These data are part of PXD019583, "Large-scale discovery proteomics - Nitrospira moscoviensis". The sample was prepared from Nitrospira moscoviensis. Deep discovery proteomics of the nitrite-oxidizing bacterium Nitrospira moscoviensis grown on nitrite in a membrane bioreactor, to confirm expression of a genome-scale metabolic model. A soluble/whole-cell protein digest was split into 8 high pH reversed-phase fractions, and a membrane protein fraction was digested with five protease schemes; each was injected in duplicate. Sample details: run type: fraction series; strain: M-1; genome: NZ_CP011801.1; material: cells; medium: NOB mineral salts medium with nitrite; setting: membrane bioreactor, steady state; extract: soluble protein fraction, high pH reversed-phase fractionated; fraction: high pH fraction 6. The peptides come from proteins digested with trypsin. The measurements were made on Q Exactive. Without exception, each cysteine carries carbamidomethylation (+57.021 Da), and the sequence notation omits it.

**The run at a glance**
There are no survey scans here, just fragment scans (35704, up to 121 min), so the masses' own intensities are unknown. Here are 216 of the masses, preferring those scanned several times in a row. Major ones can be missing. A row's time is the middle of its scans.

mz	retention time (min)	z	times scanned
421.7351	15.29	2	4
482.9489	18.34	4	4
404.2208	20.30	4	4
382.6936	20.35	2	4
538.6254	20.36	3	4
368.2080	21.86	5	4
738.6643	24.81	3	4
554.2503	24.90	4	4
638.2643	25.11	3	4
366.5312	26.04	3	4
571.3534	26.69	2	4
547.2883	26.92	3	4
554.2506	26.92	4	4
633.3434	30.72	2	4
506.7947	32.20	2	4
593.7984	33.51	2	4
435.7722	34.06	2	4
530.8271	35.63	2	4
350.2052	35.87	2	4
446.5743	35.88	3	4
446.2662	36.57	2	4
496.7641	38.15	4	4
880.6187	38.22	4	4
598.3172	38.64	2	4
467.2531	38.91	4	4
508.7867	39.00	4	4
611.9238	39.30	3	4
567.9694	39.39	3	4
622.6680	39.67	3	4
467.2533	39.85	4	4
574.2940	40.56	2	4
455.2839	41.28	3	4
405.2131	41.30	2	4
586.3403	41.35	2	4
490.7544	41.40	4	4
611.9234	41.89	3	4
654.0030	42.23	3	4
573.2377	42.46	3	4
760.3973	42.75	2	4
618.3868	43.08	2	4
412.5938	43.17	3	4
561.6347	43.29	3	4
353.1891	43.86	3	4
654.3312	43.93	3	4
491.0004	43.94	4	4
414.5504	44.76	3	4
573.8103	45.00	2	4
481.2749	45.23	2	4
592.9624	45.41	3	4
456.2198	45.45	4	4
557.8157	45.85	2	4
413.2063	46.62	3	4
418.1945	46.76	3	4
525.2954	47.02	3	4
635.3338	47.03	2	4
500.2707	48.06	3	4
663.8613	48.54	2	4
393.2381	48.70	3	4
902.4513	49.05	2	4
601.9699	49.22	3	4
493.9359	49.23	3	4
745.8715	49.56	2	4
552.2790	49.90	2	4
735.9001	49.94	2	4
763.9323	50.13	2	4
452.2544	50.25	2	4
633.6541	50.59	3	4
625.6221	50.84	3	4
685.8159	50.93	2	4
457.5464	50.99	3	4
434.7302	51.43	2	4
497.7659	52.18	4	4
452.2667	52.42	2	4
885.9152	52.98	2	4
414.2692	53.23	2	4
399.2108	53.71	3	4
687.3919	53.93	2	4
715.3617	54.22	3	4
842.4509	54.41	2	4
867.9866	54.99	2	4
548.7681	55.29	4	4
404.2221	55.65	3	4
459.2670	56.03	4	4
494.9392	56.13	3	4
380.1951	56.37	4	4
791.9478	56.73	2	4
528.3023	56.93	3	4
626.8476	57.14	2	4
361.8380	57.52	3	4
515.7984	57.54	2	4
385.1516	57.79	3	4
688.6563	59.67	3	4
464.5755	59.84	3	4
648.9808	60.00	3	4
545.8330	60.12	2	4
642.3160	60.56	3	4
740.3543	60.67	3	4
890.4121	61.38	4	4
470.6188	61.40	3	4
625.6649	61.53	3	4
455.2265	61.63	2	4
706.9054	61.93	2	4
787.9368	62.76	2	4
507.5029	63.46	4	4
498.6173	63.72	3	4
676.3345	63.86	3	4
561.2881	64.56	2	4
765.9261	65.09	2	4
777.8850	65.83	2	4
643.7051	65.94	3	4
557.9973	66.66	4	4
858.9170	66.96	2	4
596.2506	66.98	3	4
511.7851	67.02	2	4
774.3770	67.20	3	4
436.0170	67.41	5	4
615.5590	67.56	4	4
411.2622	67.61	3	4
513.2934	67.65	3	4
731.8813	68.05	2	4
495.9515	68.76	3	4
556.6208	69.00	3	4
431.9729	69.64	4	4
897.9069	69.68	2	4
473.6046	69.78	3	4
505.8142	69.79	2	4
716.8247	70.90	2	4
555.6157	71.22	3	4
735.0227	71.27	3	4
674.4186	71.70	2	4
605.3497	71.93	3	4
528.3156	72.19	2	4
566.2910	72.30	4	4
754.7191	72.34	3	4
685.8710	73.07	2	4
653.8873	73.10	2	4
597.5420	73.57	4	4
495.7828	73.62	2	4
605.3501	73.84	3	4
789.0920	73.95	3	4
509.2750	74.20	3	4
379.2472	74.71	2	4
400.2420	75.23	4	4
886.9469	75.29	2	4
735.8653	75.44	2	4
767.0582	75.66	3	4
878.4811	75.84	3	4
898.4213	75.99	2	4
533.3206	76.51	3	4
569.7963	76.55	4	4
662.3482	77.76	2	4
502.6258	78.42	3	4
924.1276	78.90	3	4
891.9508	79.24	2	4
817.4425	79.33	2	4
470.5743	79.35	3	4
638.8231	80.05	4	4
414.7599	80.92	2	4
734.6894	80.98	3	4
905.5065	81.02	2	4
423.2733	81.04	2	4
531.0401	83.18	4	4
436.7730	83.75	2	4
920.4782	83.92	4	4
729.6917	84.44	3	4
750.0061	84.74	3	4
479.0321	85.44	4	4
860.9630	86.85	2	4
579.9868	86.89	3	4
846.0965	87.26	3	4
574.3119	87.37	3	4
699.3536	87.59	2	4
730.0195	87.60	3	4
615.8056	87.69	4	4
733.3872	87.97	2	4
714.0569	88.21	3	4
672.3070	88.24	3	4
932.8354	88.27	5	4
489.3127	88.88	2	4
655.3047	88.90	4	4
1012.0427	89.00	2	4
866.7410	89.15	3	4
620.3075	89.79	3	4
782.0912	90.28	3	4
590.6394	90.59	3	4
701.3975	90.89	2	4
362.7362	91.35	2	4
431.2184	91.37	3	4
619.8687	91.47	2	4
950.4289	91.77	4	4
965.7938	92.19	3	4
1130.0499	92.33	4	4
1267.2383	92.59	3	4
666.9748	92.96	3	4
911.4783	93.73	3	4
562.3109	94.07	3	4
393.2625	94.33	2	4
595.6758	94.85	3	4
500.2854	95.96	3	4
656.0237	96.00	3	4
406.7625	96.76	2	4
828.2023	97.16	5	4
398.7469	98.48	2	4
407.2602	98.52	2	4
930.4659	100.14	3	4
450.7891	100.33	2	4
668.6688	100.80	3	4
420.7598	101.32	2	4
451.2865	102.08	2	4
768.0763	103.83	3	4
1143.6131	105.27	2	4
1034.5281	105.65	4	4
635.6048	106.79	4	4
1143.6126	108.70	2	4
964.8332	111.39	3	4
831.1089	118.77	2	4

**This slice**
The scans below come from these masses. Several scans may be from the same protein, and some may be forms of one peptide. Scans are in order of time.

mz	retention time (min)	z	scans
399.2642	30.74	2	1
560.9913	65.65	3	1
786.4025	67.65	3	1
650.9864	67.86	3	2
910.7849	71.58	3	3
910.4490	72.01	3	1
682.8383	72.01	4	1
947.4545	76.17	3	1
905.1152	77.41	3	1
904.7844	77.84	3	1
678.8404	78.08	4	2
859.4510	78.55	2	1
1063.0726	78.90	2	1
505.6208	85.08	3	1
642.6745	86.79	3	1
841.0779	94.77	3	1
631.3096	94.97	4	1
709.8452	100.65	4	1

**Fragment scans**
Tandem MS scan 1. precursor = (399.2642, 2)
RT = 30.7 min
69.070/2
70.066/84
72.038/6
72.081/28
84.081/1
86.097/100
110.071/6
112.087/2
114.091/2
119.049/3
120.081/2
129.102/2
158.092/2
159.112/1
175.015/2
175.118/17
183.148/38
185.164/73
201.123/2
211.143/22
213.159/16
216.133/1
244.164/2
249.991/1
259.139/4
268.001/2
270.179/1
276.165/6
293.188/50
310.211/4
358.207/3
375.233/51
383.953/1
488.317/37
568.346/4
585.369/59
Peptide candidates:
- IVPLVTR	98%
Labelled peaks: 70.066 Imm-P, 72.081 Imm-V, 86.097 Imm-L/I, 112.087 Imm-R-NH3, 158.092 y1-NH3, 175.118 y1, 183.148 int. PL-CO, 185.164 a2, 201.123 int. VT, 211.143 int. PL, 213.159 b2, 259.139 y2-NH3, 276.165 y2, 293.188 y5^2+, 310.211 b3, 358.207 y3-NH3, 375.233 y3, 488.317 y4, 568.346 y5-NH3, 585.369 y5

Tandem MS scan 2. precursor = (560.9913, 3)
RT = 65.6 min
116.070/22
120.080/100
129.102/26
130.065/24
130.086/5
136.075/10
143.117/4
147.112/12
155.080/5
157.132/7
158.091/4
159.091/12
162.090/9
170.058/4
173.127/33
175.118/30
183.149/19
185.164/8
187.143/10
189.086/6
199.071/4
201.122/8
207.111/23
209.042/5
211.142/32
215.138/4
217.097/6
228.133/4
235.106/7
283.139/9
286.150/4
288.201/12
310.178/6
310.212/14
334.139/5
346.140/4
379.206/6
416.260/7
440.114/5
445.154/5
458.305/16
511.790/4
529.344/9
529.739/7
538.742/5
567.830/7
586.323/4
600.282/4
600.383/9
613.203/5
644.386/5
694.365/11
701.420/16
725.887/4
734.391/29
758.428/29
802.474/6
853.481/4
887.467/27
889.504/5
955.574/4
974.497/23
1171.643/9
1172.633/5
Peptide candidates:
- TVPLVPGQSTTALLQR	99%
Labelled peaks: 158.091 y1-NH3, 173.127 a2, 175.118 y1, 201.122 b2, 286.150 y2-NH3, 416.260 y3, 529.344 y4, 586.323 y11^2+, 600.383 y5, 701.420 y6, 802.474 y7, 889.504 y8, 1171.643 y11
Further peaks fit a co-eluting peptide: FSEGGWGIIR (2+, m/z 561.29): 235.106 b2, 288.201 y2, 458.305 y4, 644.386 y5, 758.428 y7, 887.467 y8, 974.497 y9

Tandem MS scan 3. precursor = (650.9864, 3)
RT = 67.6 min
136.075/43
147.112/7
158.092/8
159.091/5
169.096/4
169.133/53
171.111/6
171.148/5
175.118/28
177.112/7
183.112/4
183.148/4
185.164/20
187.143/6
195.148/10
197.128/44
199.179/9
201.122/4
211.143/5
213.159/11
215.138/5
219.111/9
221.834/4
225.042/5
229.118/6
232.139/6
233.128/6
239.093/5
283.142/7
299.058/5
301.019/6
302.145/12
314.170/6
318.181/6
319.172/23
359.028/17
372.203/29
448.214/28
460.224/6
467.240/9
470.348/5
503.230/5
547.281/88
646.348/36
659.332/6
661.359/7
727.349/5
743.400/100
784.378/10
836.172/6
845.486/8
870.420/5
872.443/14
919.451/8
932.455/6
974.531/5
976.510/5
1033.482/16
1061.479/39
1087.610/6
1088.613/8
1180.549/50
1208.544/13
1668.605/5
Peptide candidates:
- YFRPYGYGGFPVVESGR	99%
Labelled peaks: 136.075 Imm-Y, 158.092 y1-NH3, 169.133 int. PV-CO, 175.118 y1, 197.128 int. PV, 201.122 int. VE-CO, 229.118 int. VE, 232.139 y2, 283.142 a2, 302.145 y3-NH3, 319.172 y3, 372.203 y7^2+, 448.214 y4, 467.240 b3, 547.281 y5, 646.348 y6, 727.349 b5, 743.400 y7, 784.378 b6, 1033.482 a9, 1061.479 b9, 1180.549 a10, 1208.544 b10

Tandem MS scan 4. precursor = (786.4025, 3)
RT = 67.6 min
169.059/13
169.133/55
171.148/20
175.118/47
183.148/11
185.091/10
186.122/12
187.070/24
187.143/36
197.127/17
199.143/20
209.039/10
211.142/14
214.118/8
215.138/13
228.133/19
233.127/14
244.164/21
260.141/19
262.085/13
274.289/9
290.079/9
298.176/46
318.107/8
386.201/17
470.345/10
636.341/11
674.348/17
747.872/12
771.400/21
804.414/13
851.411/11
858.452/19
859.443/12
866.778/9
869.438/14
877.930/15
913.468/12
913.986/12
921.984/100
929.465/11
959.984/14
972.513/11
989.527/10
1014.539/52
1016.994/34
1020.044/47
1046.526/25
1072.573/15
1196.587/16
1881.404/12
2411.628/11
Peptide candidates:
- EGMPVPVTRPYSIASPPSISDR picked at isotope +1	90%
Labelled peaks: 169.059 b2-H2O, 175.118 y1, 187.070 b2, 298.176 int. PVT, 318.107 b3, 386.201 y7^2+, 674.348 y6, 771.400 y7, 913.468 y17-NH3^2+, 921.984 y17^2+, 929.465 y9, 1020.044 y19^2+

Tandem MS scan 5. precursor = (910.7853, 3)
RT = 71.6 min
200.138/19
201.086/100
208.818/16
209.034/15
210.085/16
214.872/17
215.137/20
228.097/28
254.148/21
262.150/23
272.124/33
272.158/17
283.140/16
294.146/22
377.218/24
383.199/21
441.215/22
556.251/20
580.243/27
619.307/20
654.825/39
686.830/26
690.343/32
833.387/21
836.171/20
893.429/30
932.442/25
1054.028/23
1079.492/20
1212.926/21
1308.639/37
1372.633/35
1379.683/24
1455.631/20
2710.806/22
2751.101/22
Peptide candidates:
- AEASSISLALENVAPPRPMTHDFM[Oxidation]K picked at isotope +2	90%
Labelled peaks: 201.086 b2, 254.148 int. SLA-H2O, 272.124 b3, 272.158 int. SLA, 294.146 y2, 377.218 y3-CH4SO, 441.215 y3, 556.251 y4, 654.825 y11-CH4SO^2+, 686.830 y11^2+, 893.429 y15^2+, 1372.633 y11, 1379.683 y12-CH4SO

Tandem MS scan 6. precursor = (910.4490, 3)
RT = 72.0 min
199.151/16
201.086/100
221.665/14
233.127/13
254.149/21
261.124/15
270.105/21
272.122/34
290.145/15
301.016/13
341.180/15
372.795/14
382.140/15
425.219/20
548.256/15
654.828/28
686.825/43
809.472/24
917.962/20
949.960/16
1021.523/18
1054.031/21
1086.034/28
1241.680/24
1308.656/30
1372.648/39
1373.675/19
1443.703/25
Peptide candidates:
- AEASSISLALENVAPPRPM[Oxidation]THDFMK picked at isotope +1	80%
- AEASSISLALENVAPPRPMTHDFM[Oxidation]K picked at isotope +1	5%
Labelled peaks for the first candidate: 201.086 b2, 261.124 y2-NH3, 272.122 b3, 425.219 y3, 654.828 y11-CH4SO^2+, 686.825 y11^2+, 917.962 y16-CH4SO^2+, 949.960 y16^2+, 1086.034 b21-H2O^2+, 1372.648 y11

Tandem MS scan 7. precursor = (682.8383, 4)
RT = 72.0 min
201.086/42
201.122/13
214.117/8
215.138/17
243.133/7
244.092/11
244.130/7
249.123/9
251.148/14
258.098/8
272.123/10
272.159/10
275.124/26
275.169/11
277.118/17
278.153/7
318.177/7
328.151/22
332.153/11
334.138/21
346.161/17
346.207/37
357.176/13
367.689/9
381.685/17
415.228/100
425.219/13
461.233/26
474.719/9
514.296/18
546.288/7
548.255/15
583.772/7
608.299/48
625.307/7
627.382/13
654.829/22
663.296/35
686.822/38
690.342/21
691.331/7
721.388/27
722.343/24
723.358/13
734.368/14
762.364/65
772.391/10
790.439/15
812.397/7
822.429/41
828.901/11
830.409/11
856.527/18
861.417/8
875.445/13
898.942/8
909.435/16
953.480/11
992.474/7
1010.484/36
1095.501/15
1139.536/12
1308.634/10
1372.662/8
Peptide candidates:
- AEASSISLALENVAPPRPM[Oxidation]THDFMK	90%
Labelled peaks: 201.086 b2, 244.130 a3, 272.123 b3, 278.153 y2, 425.219 y3, 654.829 y11-CH4SO^2+, 686.822 y11^2+, 690.342 y12-CH4SO^2+, 722.343 y12^2+, 828.901 y14^2+, 830.409 b9, 861.417 b24^3+, 1372.662 y11
Further peaks fit a co-eluting peptide: HHAPYGVFEGMTIFDAGAK (3+, m/z 683.32): 275.124 b2, 275.169 y3, 346.161 b3, 346.207 y4, 461.233 y5, 608.299 y6, 663.296 b6, 721.388 y7, 762.364 b7, 822.429 y8, 909.435 b8, 1095.501 b10, 1139.536 y11

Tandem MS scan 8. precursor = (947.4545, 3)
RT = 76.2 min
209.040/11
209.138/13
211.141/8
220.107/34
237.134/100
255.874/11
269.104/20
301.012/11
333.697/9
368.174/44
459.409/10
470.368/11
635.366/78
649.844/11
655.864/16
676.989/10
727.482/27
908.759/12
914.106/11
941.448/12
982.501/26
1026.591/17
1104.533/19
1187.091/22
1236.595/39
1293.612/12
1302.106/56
Peptide candidates:
- VHMTYEDSEYTVDSRPSDAIALALR picked at isotope +1	90%
Labelled peaks: 209.138 a2, 237.134 b2, 269.104 int. HM, 368.174 b3, 635.366 y12^2+, 727.482 y7, 941.448 p-NH3^3+, 982.501 y18^2+, 1026.591 y10, 1104.533 y20^2+, 1236.595 y22^2+, 1293.612 y23-NH3^2+, 1302.106 y23^2+

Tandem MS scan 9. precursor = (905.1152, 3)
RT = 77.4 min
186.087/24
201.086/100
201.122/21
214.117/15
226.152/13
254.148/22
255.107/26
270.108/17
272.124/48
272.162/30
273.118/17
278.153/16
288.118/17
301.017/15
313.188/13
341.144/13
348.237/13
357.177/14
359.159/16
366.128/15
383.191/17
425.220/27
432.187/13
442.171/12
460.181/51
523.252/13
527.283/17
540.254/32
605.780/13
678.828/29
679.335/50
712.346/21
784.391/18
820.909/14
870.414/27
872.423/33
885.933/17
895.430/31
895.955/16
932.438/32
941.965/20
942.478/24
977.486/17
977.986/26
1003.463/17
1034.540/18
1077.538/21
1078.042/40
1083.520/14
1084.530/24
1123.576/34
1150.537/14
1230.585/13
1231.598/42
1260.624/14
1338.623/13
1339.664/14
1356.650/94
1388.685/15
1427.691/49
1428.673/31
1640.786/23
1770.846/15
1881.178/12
Peptide candidates:
- AEASSISLALEN[Deamidated]VAPPRPMTHDFMK	25%
- AEASSISLALENVAPPRPMTHDFMK picked at isotope +1	25%
Labelled peaks for the first candidate: 201.086 b2, 254.148 int. SLA-H2O, 270.108 int. EAS-H2O, 272.124 b3, 272.162 int. SLA, 278.153 y2, 288.118 int. EAS, 341.144 b4-H2O, 359.159 b4, 383.191 int. N[Deamidated]VAP, 425.220 y3, 540.254 y4, 678.828 y11^2+, 885.933 y15^2+, 942.478 y16^2+, 977.986 y17^2+, 1034.540 y18^2+, 1078.042 y19^2+, 1338.623 y11-H2O, 1339.664 b14-H2O, 1356.650 y11, 1427.691 y12, 1770.846 y15

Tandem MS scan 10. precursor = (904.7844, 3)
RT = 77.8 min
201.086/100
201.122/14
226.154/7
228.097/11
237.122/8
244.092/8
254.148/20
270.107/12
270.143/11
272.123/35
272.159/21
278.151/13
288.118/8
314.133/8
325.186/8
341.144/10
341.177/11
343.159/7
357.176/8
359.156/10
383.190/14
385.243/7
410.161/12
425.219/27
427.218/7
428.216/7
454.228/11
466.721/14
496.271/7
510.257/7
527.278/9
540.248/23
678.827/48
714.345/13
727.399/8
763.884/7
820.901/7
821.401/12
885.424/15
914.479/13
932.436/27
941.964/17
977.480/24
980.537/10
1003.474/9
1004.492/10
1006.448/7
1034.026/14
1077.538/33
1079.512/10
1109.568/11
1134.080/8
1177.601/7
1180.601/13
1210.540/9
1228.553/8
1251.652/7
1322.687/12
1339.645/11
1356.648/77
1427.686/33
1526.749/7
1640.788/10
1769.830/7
Relative to scan 7, this peptide measures about 15.99 Da lighter. Shared peaks include scan 7's b2, b3, y2 and y3. Shifted by that mass, divided by the ion's charge: scan 7's y11 to 1356.648, y11^2+ to 678.827, y12^2+ to 714.345, y14^2+ to 820.901.
Peptide candidates:
- AEASSISLALENVAPPRPMTHDFMK	99%
Labelled peaks: 201.086 b2, 201.122 int. SI, 244.092 int. EN, 254.148 int. SLA-H2O, 270.107 int. EAS-H2O, 272.123 b3, 272.159 int. SLA, 278.151 y2, 288.118 int. EAS, 341.144 b4-H2O, 343.159 int. ENV, 357.176 int. LEN, 359.156 b4, 385.243 int. ISLA, 425.219 y3, 540.248 y4, 678.827 y11^2+, 714.345 y12^2+, 763.884 y13^2+, 820.901 y14^2+, 821.401 y14^2+ iso1, 885.424 y15^2+, 941.964 y16^2+, 977.480 y17^2+, 1006.448 y8, 1034.026 y18^2+, 1077.538 y19^2+, 1134.080 y20^2+, 1177.601 y21^2+, 1356.648 y11, 1427.686 y12, 1526.749 y13, 1640.788 y14, 1769.830 y15

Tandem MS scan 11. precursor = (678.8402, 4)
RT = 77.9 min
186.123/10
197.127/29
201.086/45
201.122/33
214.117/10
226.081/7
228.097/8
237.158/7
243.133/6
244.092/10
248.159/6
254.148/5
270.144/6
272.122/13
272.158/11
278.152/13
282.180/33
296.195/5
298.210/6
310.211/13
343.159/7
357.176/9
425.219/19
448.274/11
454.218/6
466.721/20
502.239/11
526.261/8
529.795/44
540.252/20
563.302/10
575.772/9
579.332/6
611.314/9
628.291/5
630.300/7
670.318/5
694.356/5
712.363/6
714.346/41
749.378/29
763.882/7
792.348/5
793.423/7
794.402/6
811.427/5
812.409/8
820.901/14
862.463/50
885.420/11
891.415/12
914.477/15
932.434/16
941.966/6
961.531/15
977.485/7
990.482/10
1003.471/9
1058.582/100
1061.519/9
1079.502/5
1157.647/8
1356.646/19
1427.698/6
Same neutral mass as scan 10, at another charge and at about the same time. The peaks in common include that scan's y11, y12, y12^2+, y13^2+, y14^2+, y15^2+, y16^2+ and y17^2+.
Peptide candidates:
- AEASSISLALENVAPPRPMTHDFMK	99%
Labelled peaks: 201.086 b2, 254.148 int. SLA-H2O, 272.122 b3, 272.158 int. SLA, 278.152 y2, 298.210 int. LAL, 343.159 int. ENV, 357.176 int. LEN, 425.219 y3, 540.252 y4, 628.291 b7-H2O, 630.300 y10^2+, 670.318 y11-NH3^2+, 714.346 y12^2+, 763.882 y13^2+, 812.409 b23^3+, 820.901 y14^2+, 885.420 y15^2+, 941.966 y16^2+, 977.485 y17^2+, 1356.646 y11, 1427.698 y12

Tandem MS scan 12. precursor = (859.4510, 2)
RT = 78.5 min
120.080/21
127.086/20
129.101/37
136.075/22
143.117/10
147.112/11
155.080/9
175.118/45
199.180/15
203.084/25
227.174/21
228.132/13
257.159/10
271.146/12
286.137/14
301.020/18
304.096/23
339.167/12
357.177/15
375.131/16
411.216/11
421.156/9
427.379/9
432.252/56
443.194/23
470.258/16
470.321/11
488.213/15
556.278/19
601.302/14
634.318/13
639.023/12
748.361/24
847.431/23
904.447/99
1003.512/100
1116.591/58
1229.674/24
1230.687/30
Peptide candidates:
- AMGDLLIVGVNSDASVR picked at isotope +1	99%
Labelled peaks: 175.118 y1, 199.180 int. LL-CO, 203.084 b2, 227.174 int. LL, 257.159 y2-NH3, 286.137 int. GDL, 304.096 int. MGD, 375.131 b4, 432.252 y4, 488.213 b5, 601.302 b6, 634.318 y6, 748.361 y7, 847.431 y8, 904.447 y9, 1003.512 y10, 1116.591 y11, 1229.674 y12, 1230.687 y12 iso1

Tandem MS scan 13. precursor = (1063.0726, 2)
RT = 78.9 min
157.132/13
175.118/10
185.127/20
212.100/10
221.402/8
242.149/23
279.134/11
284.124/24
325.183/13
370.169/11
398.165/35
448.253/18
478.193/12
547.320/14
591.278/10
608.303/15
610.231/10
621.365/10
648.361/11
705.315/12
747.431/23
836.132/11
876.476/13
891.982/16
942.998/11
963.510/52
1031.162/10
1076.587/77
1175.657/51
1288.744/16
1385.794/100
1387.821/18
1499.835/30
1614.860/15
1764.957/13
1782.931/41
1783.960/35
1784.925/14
Peptide candidates:
- IAGTPADNPIVLSEVTVTATR	99%
Labelled peaks: 157.132 a2, 175.118 y1, 185.127 b2, 212.100 int. NP, 242.149 b3, 284.124 int. PAD, 325.183 b4-H2O, 398.165 int. PADN, 448.253 y4, 547.320 y5, 608.303 b7-H2O, 648.361 y6, 747.431 y7, 876.476 y8, 891.982 y17^2+, 963.510 y9, 1076.587 y10, 1175.657 y11, 1288.744 y12, 1385.794 y13, 1499.835 y14, 1614.860 y15, 1764.957 y17-H2O, 1782.931 y17

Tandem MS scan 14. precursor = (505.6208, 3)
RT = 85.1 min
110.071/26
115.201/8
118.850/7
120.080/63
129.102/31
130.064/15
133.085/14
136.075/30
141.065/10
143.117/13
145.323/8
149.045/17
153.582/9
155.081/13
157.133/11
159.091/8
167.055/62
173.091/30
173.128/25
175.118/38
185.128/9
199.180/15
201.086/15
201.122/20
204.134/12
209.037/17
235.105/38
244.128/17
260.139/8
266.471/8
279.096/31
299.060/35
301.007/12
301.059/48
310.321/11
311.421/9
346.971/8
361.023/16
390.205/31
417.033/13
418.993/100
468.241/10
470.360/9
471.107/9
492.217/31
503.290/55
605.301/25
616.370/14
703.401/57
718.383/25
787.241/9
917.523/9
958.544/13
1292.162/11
Peptide candidates:
- AETAAIAALSILQSR	90%
Labelled peaks: 173.091 a2, 175.118 y1, 201.086 b2, 244.128 int. TAA, 390.205 y3, 503.290 y4, 616.370 y5, 703.401 y6, 958.544 y9

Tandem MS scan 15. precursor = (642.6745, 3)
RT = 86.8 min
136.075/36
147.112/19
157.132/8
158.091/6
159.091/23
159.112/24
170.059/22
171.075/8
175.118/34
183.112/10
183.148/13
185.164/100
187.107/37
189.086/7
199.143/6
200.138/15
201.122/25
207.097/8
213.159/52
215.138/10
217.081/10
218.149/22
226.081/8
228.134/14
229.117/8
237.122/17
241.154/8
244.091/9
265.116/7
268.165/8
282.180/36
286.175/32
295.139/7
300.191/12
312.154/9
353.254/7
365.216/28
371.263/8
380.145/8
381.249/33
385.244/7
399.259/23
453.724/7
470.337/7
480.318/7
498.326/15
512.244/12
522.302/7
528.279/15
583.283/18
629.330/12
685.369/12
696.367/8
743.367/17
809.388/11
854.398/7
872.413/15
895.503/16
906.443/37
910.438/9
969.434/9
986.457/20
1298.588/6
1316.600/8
Peptide candidates:
- VISVVITDLNENTYFAK	99%
Labelled peaks: 136.075 Imm-Y, 147.112 y1, 159.112 int. SV-CO, 183.112 y3^2+, 185.164 a2, 187.107 int. SV, 189.086 int. TD-CO, 199.143 int. VV, 200.138 y2-H2O, 201.122 y2-NH3, 213.159 b2, 215.138 int. IT, 217.081 int. TD, 218.149 y2, 226.081 int. NE-H2O, 228.134 int. LN, 229.117 int. DL, 237.122 int. TY-CO, 244.091 int. NE, 265.116 int. TY, 268.165 int. SVV-H2O, 282.180 b3-H2O, 286.175 int. SVV, 300.191 b3, 365.216 y3, 371.263 a4, 381.249 b4-H2O, 399.259 b4, 480.318 b5-H2O, 498.326 b5, 528.279 y4, 629.330 y5, 743.367 y6, 854.398 y7-H2O, 872.413 y7, 969.434 y8-NH3, 986.457 y8, 1298.588 y11-NH3

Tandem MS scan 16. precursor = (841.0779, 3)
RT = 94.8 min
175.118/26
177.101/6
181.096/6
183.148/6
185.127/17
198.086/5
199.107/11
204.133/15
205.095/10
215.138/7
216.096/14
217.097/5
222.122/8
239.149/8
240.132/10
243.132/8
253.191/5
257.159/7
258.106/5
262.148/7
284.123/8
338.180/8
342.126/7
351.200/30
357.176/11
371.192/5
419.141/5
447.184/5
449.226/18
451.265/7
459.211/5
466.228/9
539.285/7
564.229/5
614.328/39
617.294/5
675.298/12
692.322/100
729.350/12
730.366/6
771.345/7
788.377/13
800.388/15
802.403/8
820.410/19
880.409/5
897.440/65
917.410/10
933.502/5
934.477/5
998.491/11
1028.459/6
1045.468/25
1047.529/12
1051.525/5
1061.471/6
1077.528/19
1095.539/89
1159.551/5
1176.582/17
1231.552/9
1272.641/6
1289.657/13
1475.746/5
Peptide candidates:
- KQSSDELEQWLENLKPEDFGK picked at isotope +1	99%
Labelled peaks: 177.101 int. FG-CO, 198.086 int. QS-H2O, 204.133 y2, 205.095 int. FG, 215.138 int. EL-CO, 216.096 int. QS, 239.149 b2-H2O, 240.132 b2-NH3, 243.132 int. EL, 257.159 b2, 258.106 int. EQ, 342.126 int. PED, 351.200 y3, 357.176 int. LEN, 371.192 int. LEQ, 419.141 int. SSDE, 459.211 b8^2+, 466.228 y4, 675.298 b6, 692.322 y6, 771.345 b7-NH3, 788.377 b7, 802.403 y13^2+, 820.410 y7, 917.410 b8, 933.502 y8, 1028.459 b9-NH3, 1045.468 b9, 1047.529 y9, 1159.551 y10-NH3, 1176.582 y10, 1231.552 b10, 1272.641 y11-NH3, 1289.657 y11, 1475.746 y12

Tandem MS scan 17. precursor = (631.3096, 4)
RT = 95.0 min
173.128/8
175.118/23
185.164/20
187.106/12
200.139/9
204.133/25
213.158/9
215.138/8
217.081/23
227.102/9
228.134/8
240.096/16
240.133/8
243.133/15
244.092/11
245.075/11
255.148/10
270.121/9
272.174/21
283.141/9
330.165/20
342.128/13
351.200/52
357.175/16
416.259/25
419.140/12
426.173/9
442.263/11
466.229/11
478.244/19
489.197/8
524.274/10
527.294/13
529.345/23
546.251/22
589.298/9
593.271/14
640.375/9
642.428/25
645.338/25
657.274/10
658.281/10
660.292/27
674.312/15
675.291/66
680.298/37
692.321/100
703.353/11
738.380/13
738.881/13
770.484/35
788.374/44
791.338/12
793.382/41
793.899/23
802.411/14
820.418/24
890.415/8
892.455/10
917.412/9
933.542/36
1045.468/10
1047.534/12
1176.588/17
Peptide candidates:
- KQSSDELEQWLENLKPEDFGK picked at isotope +2	99%
Labelled peaks: 187.106 y2-NH3, 200.139 int. NL-CO, 204.133 y2, 215.138 int. EL-CO, 217.081 int. DE-CO, 227.102 int. PE, 228.134 int. NL, 240.133 b2-NH3, 243.133 int. EL, 244.092 int. EN, 245.075 int. DE, 342.128 int. PED, 351.200 y3, 357.175 int. LEN, 419.140 int. SSDE, 466.229 y4, 489.197 int. PEDF, 524.274 y9^2+, 546.251 b5, 645.338 y11^2+, 657.274 b6-H2O, 658.281 b6-H2O iso1, 674.312 y6-H2O, 675.291 b6, 692.321 y6, 738.380 y12^2+, 738.881 y12^2+ iso1, 788.374 b7, 793.899 y13-NH3^2+, 802.411 y13^2+, 820.418 y7, 917.412 b8, 1045.468 b9, 1047.534 y9, 1176.588 y10

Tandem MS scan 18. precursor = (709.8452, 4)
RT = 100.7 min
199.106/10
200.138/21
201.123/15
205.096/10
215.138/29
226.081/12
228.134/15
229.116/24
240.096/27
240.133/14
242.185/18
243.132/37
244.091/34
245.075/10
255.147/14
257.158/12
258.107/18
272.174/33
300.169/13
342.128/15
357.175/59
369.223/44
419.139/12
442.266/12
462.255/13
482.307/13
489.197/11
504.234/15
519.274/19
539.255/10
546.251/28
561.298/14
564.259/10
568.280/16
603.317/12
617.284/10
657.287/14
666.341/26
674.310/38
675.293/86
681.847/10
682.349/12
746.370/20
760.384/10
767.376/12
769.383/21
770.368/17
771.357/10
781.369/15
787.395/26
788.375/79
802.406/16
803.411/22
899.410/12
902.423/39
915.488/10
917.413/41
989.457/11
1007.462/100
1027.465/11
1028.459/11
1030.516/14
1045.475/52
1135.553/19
Peptide candidates:
- KQSSDELEQWLENLKPEDFGKLDS picked at isotope +1	99%
Labelled peaks: 200.138 int. NL-CO, 201.123 int. LD-CO, 205.096 int. FG, 215.138 int. EL-CO, 226.081 int. EN-H2O, 228.134 int. NL, 229.116 int. LD, 240.096 int. EQ-H2O, 240.133 b2-NH3, 242.185 int. LK, 243.132 int. EL, 244.091 int. EN, 245.075 int. DE, 257.158 b2, 258.107 int. EQ, 272.174 int. WL-CO, 300.169 int. WL, 342.128 int. PED, 357.175 int. LEN, 419.139 int. SSDE, 462.255 y4, 489.197 int. PEDF, 504.234 y9^2+, 519.274 y5, 546.251 b5, 568.280 y10^2+, 657.287 b6-H2O, 666.341 y6, 674.310 int. PEDFGK, 675.293 b6, 681.847 y12^2+, 682.349 y12^2+ iso1, 746.370 y13^2+, 760.384 a7, 770.368 b7-H2O, 771.357 b7-NH3, 781.369 y7, 788.375 b7, 899.410 b8-H2O, 917.413 b8, 989.457 y9-H2O, 1007.462 y9, 1027.465 b9-H2O, 1028.459 b9-NH3, 1045.475 b9, 1135.553 y10

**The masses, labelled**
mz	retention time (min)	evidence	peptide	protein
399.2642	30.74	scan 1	IVPLVTR	Ribosomal RNA small subunit methyltransferase E (A0A0K2GD58)
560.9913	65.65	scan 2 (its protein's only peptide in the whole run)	TVPLVPGQSTTALLQR	rfaEb (rests on one peptide)
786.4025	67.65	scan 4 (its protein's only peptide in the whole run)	EGMPVPVTRPYSIASPPSISDR picked at isotope +1	Putative FMN reductase (A0A0K2G843) (rests on one peptide)
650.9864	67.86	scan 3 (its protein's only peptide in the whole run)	YFRPYGYGGFPVVESGR	Zinc metalloprotease (A0A0K2G7N7) (rests on one peptide)
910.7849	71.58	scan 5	AEASSISLALENVAPPRPMTHDFM[Oxidation]K picked at isotope +2	BFN domain-containing protein (A0A0K2GBD7)
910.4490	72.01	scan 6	AEASSISLALENVAPPRPM[Oxidation]THDFMK picked at isotope +1 (site uncertain)	BFN domain-containing protein (A0A0K2GBD7)
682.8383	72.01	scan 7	AEASSISLALENVAPPRPM[Oxidation]THDFMK	BFN domain-containing protein (A0A0K2GBD7)
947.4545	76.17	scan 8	VHMTYEDSEYTVDSRPSDAIALALR picked at isotope +1	BFN domain-containing protein (A0A0K2GBD7)
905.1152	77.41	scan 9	AEASSISLALEN[Deamidated]VAPPRPMTHDFMK (only a guess)	BFN domain-containing protein (A0A0K2GBD7), if the peptide is right
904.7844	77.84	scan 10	AEASSISLALENVAPPRPMTHDFMK	BFN domain-containing protein (A0A0K2GBD7)
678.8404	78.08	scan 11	AEASSISLALENVAPPRPMTHDFMK	BFN domain-containing protein (A0A0K2GBD7)
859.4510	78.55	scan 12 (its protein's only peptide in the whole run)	AMGDLLIVGVNSDASVR picked at isotope +1	rfaEb (rests on one peptide)
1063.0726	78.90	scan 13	IAGTPADNPIVLSEVTVTATR	TonB-dependent receptor (A0A0K2GAR6)
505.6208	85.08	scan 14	AETAAIAALSILQSR	Ribosomal RNA small subunit methyltransferase E (A0A0K2GD58)
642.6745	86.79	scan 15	VISVVITDLNENTYFAK	BFN domain-containing protein (A0A0K2GBD7)
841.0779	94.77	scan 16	KQSSDELEQWLENLKPEDFGK picked at isotope +1	BFN domain-containing protein (A0A0K2GBD7)
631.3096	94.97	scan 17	KQSSDELEQWLENLKPEDFGK picked at isotope +2	BFN domain-containing protein (A0A0K2GBD7)
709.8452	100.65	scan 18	KQSSDELEQWLENLKPEDFGKLDS picked at isotope +1	BFN domain-containing protein (A0A0K2GBD7)

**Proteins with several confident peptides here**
- Scans 1 and 14: 2 peptides of Ribosomal RNA small subunit methyltransferase E (NITMOv2_2478, A0A0K2GD58). These scans cover residues 104-110 and 225-239 of its 244 residues.
- Scans 2 and 12: 2 peptides of D-glycero-beta-D-manno-heptose 1-phosphate adenylyltransferase (rfaEb, A0A0K2GK64). These scans cover residues 48-64 and 139-154 of its 160 residues.
- Scans 5, 6, 7, 8, 10, 11, 15, 16, 17 and 18: 5 peptides of BFN domain-containing protein (NITMOv2_1764, A0A0K2GBD7). These scans cover residues 39-63, 73-114 and 128-151 of its 151 residues. Scan 9 may belong here too.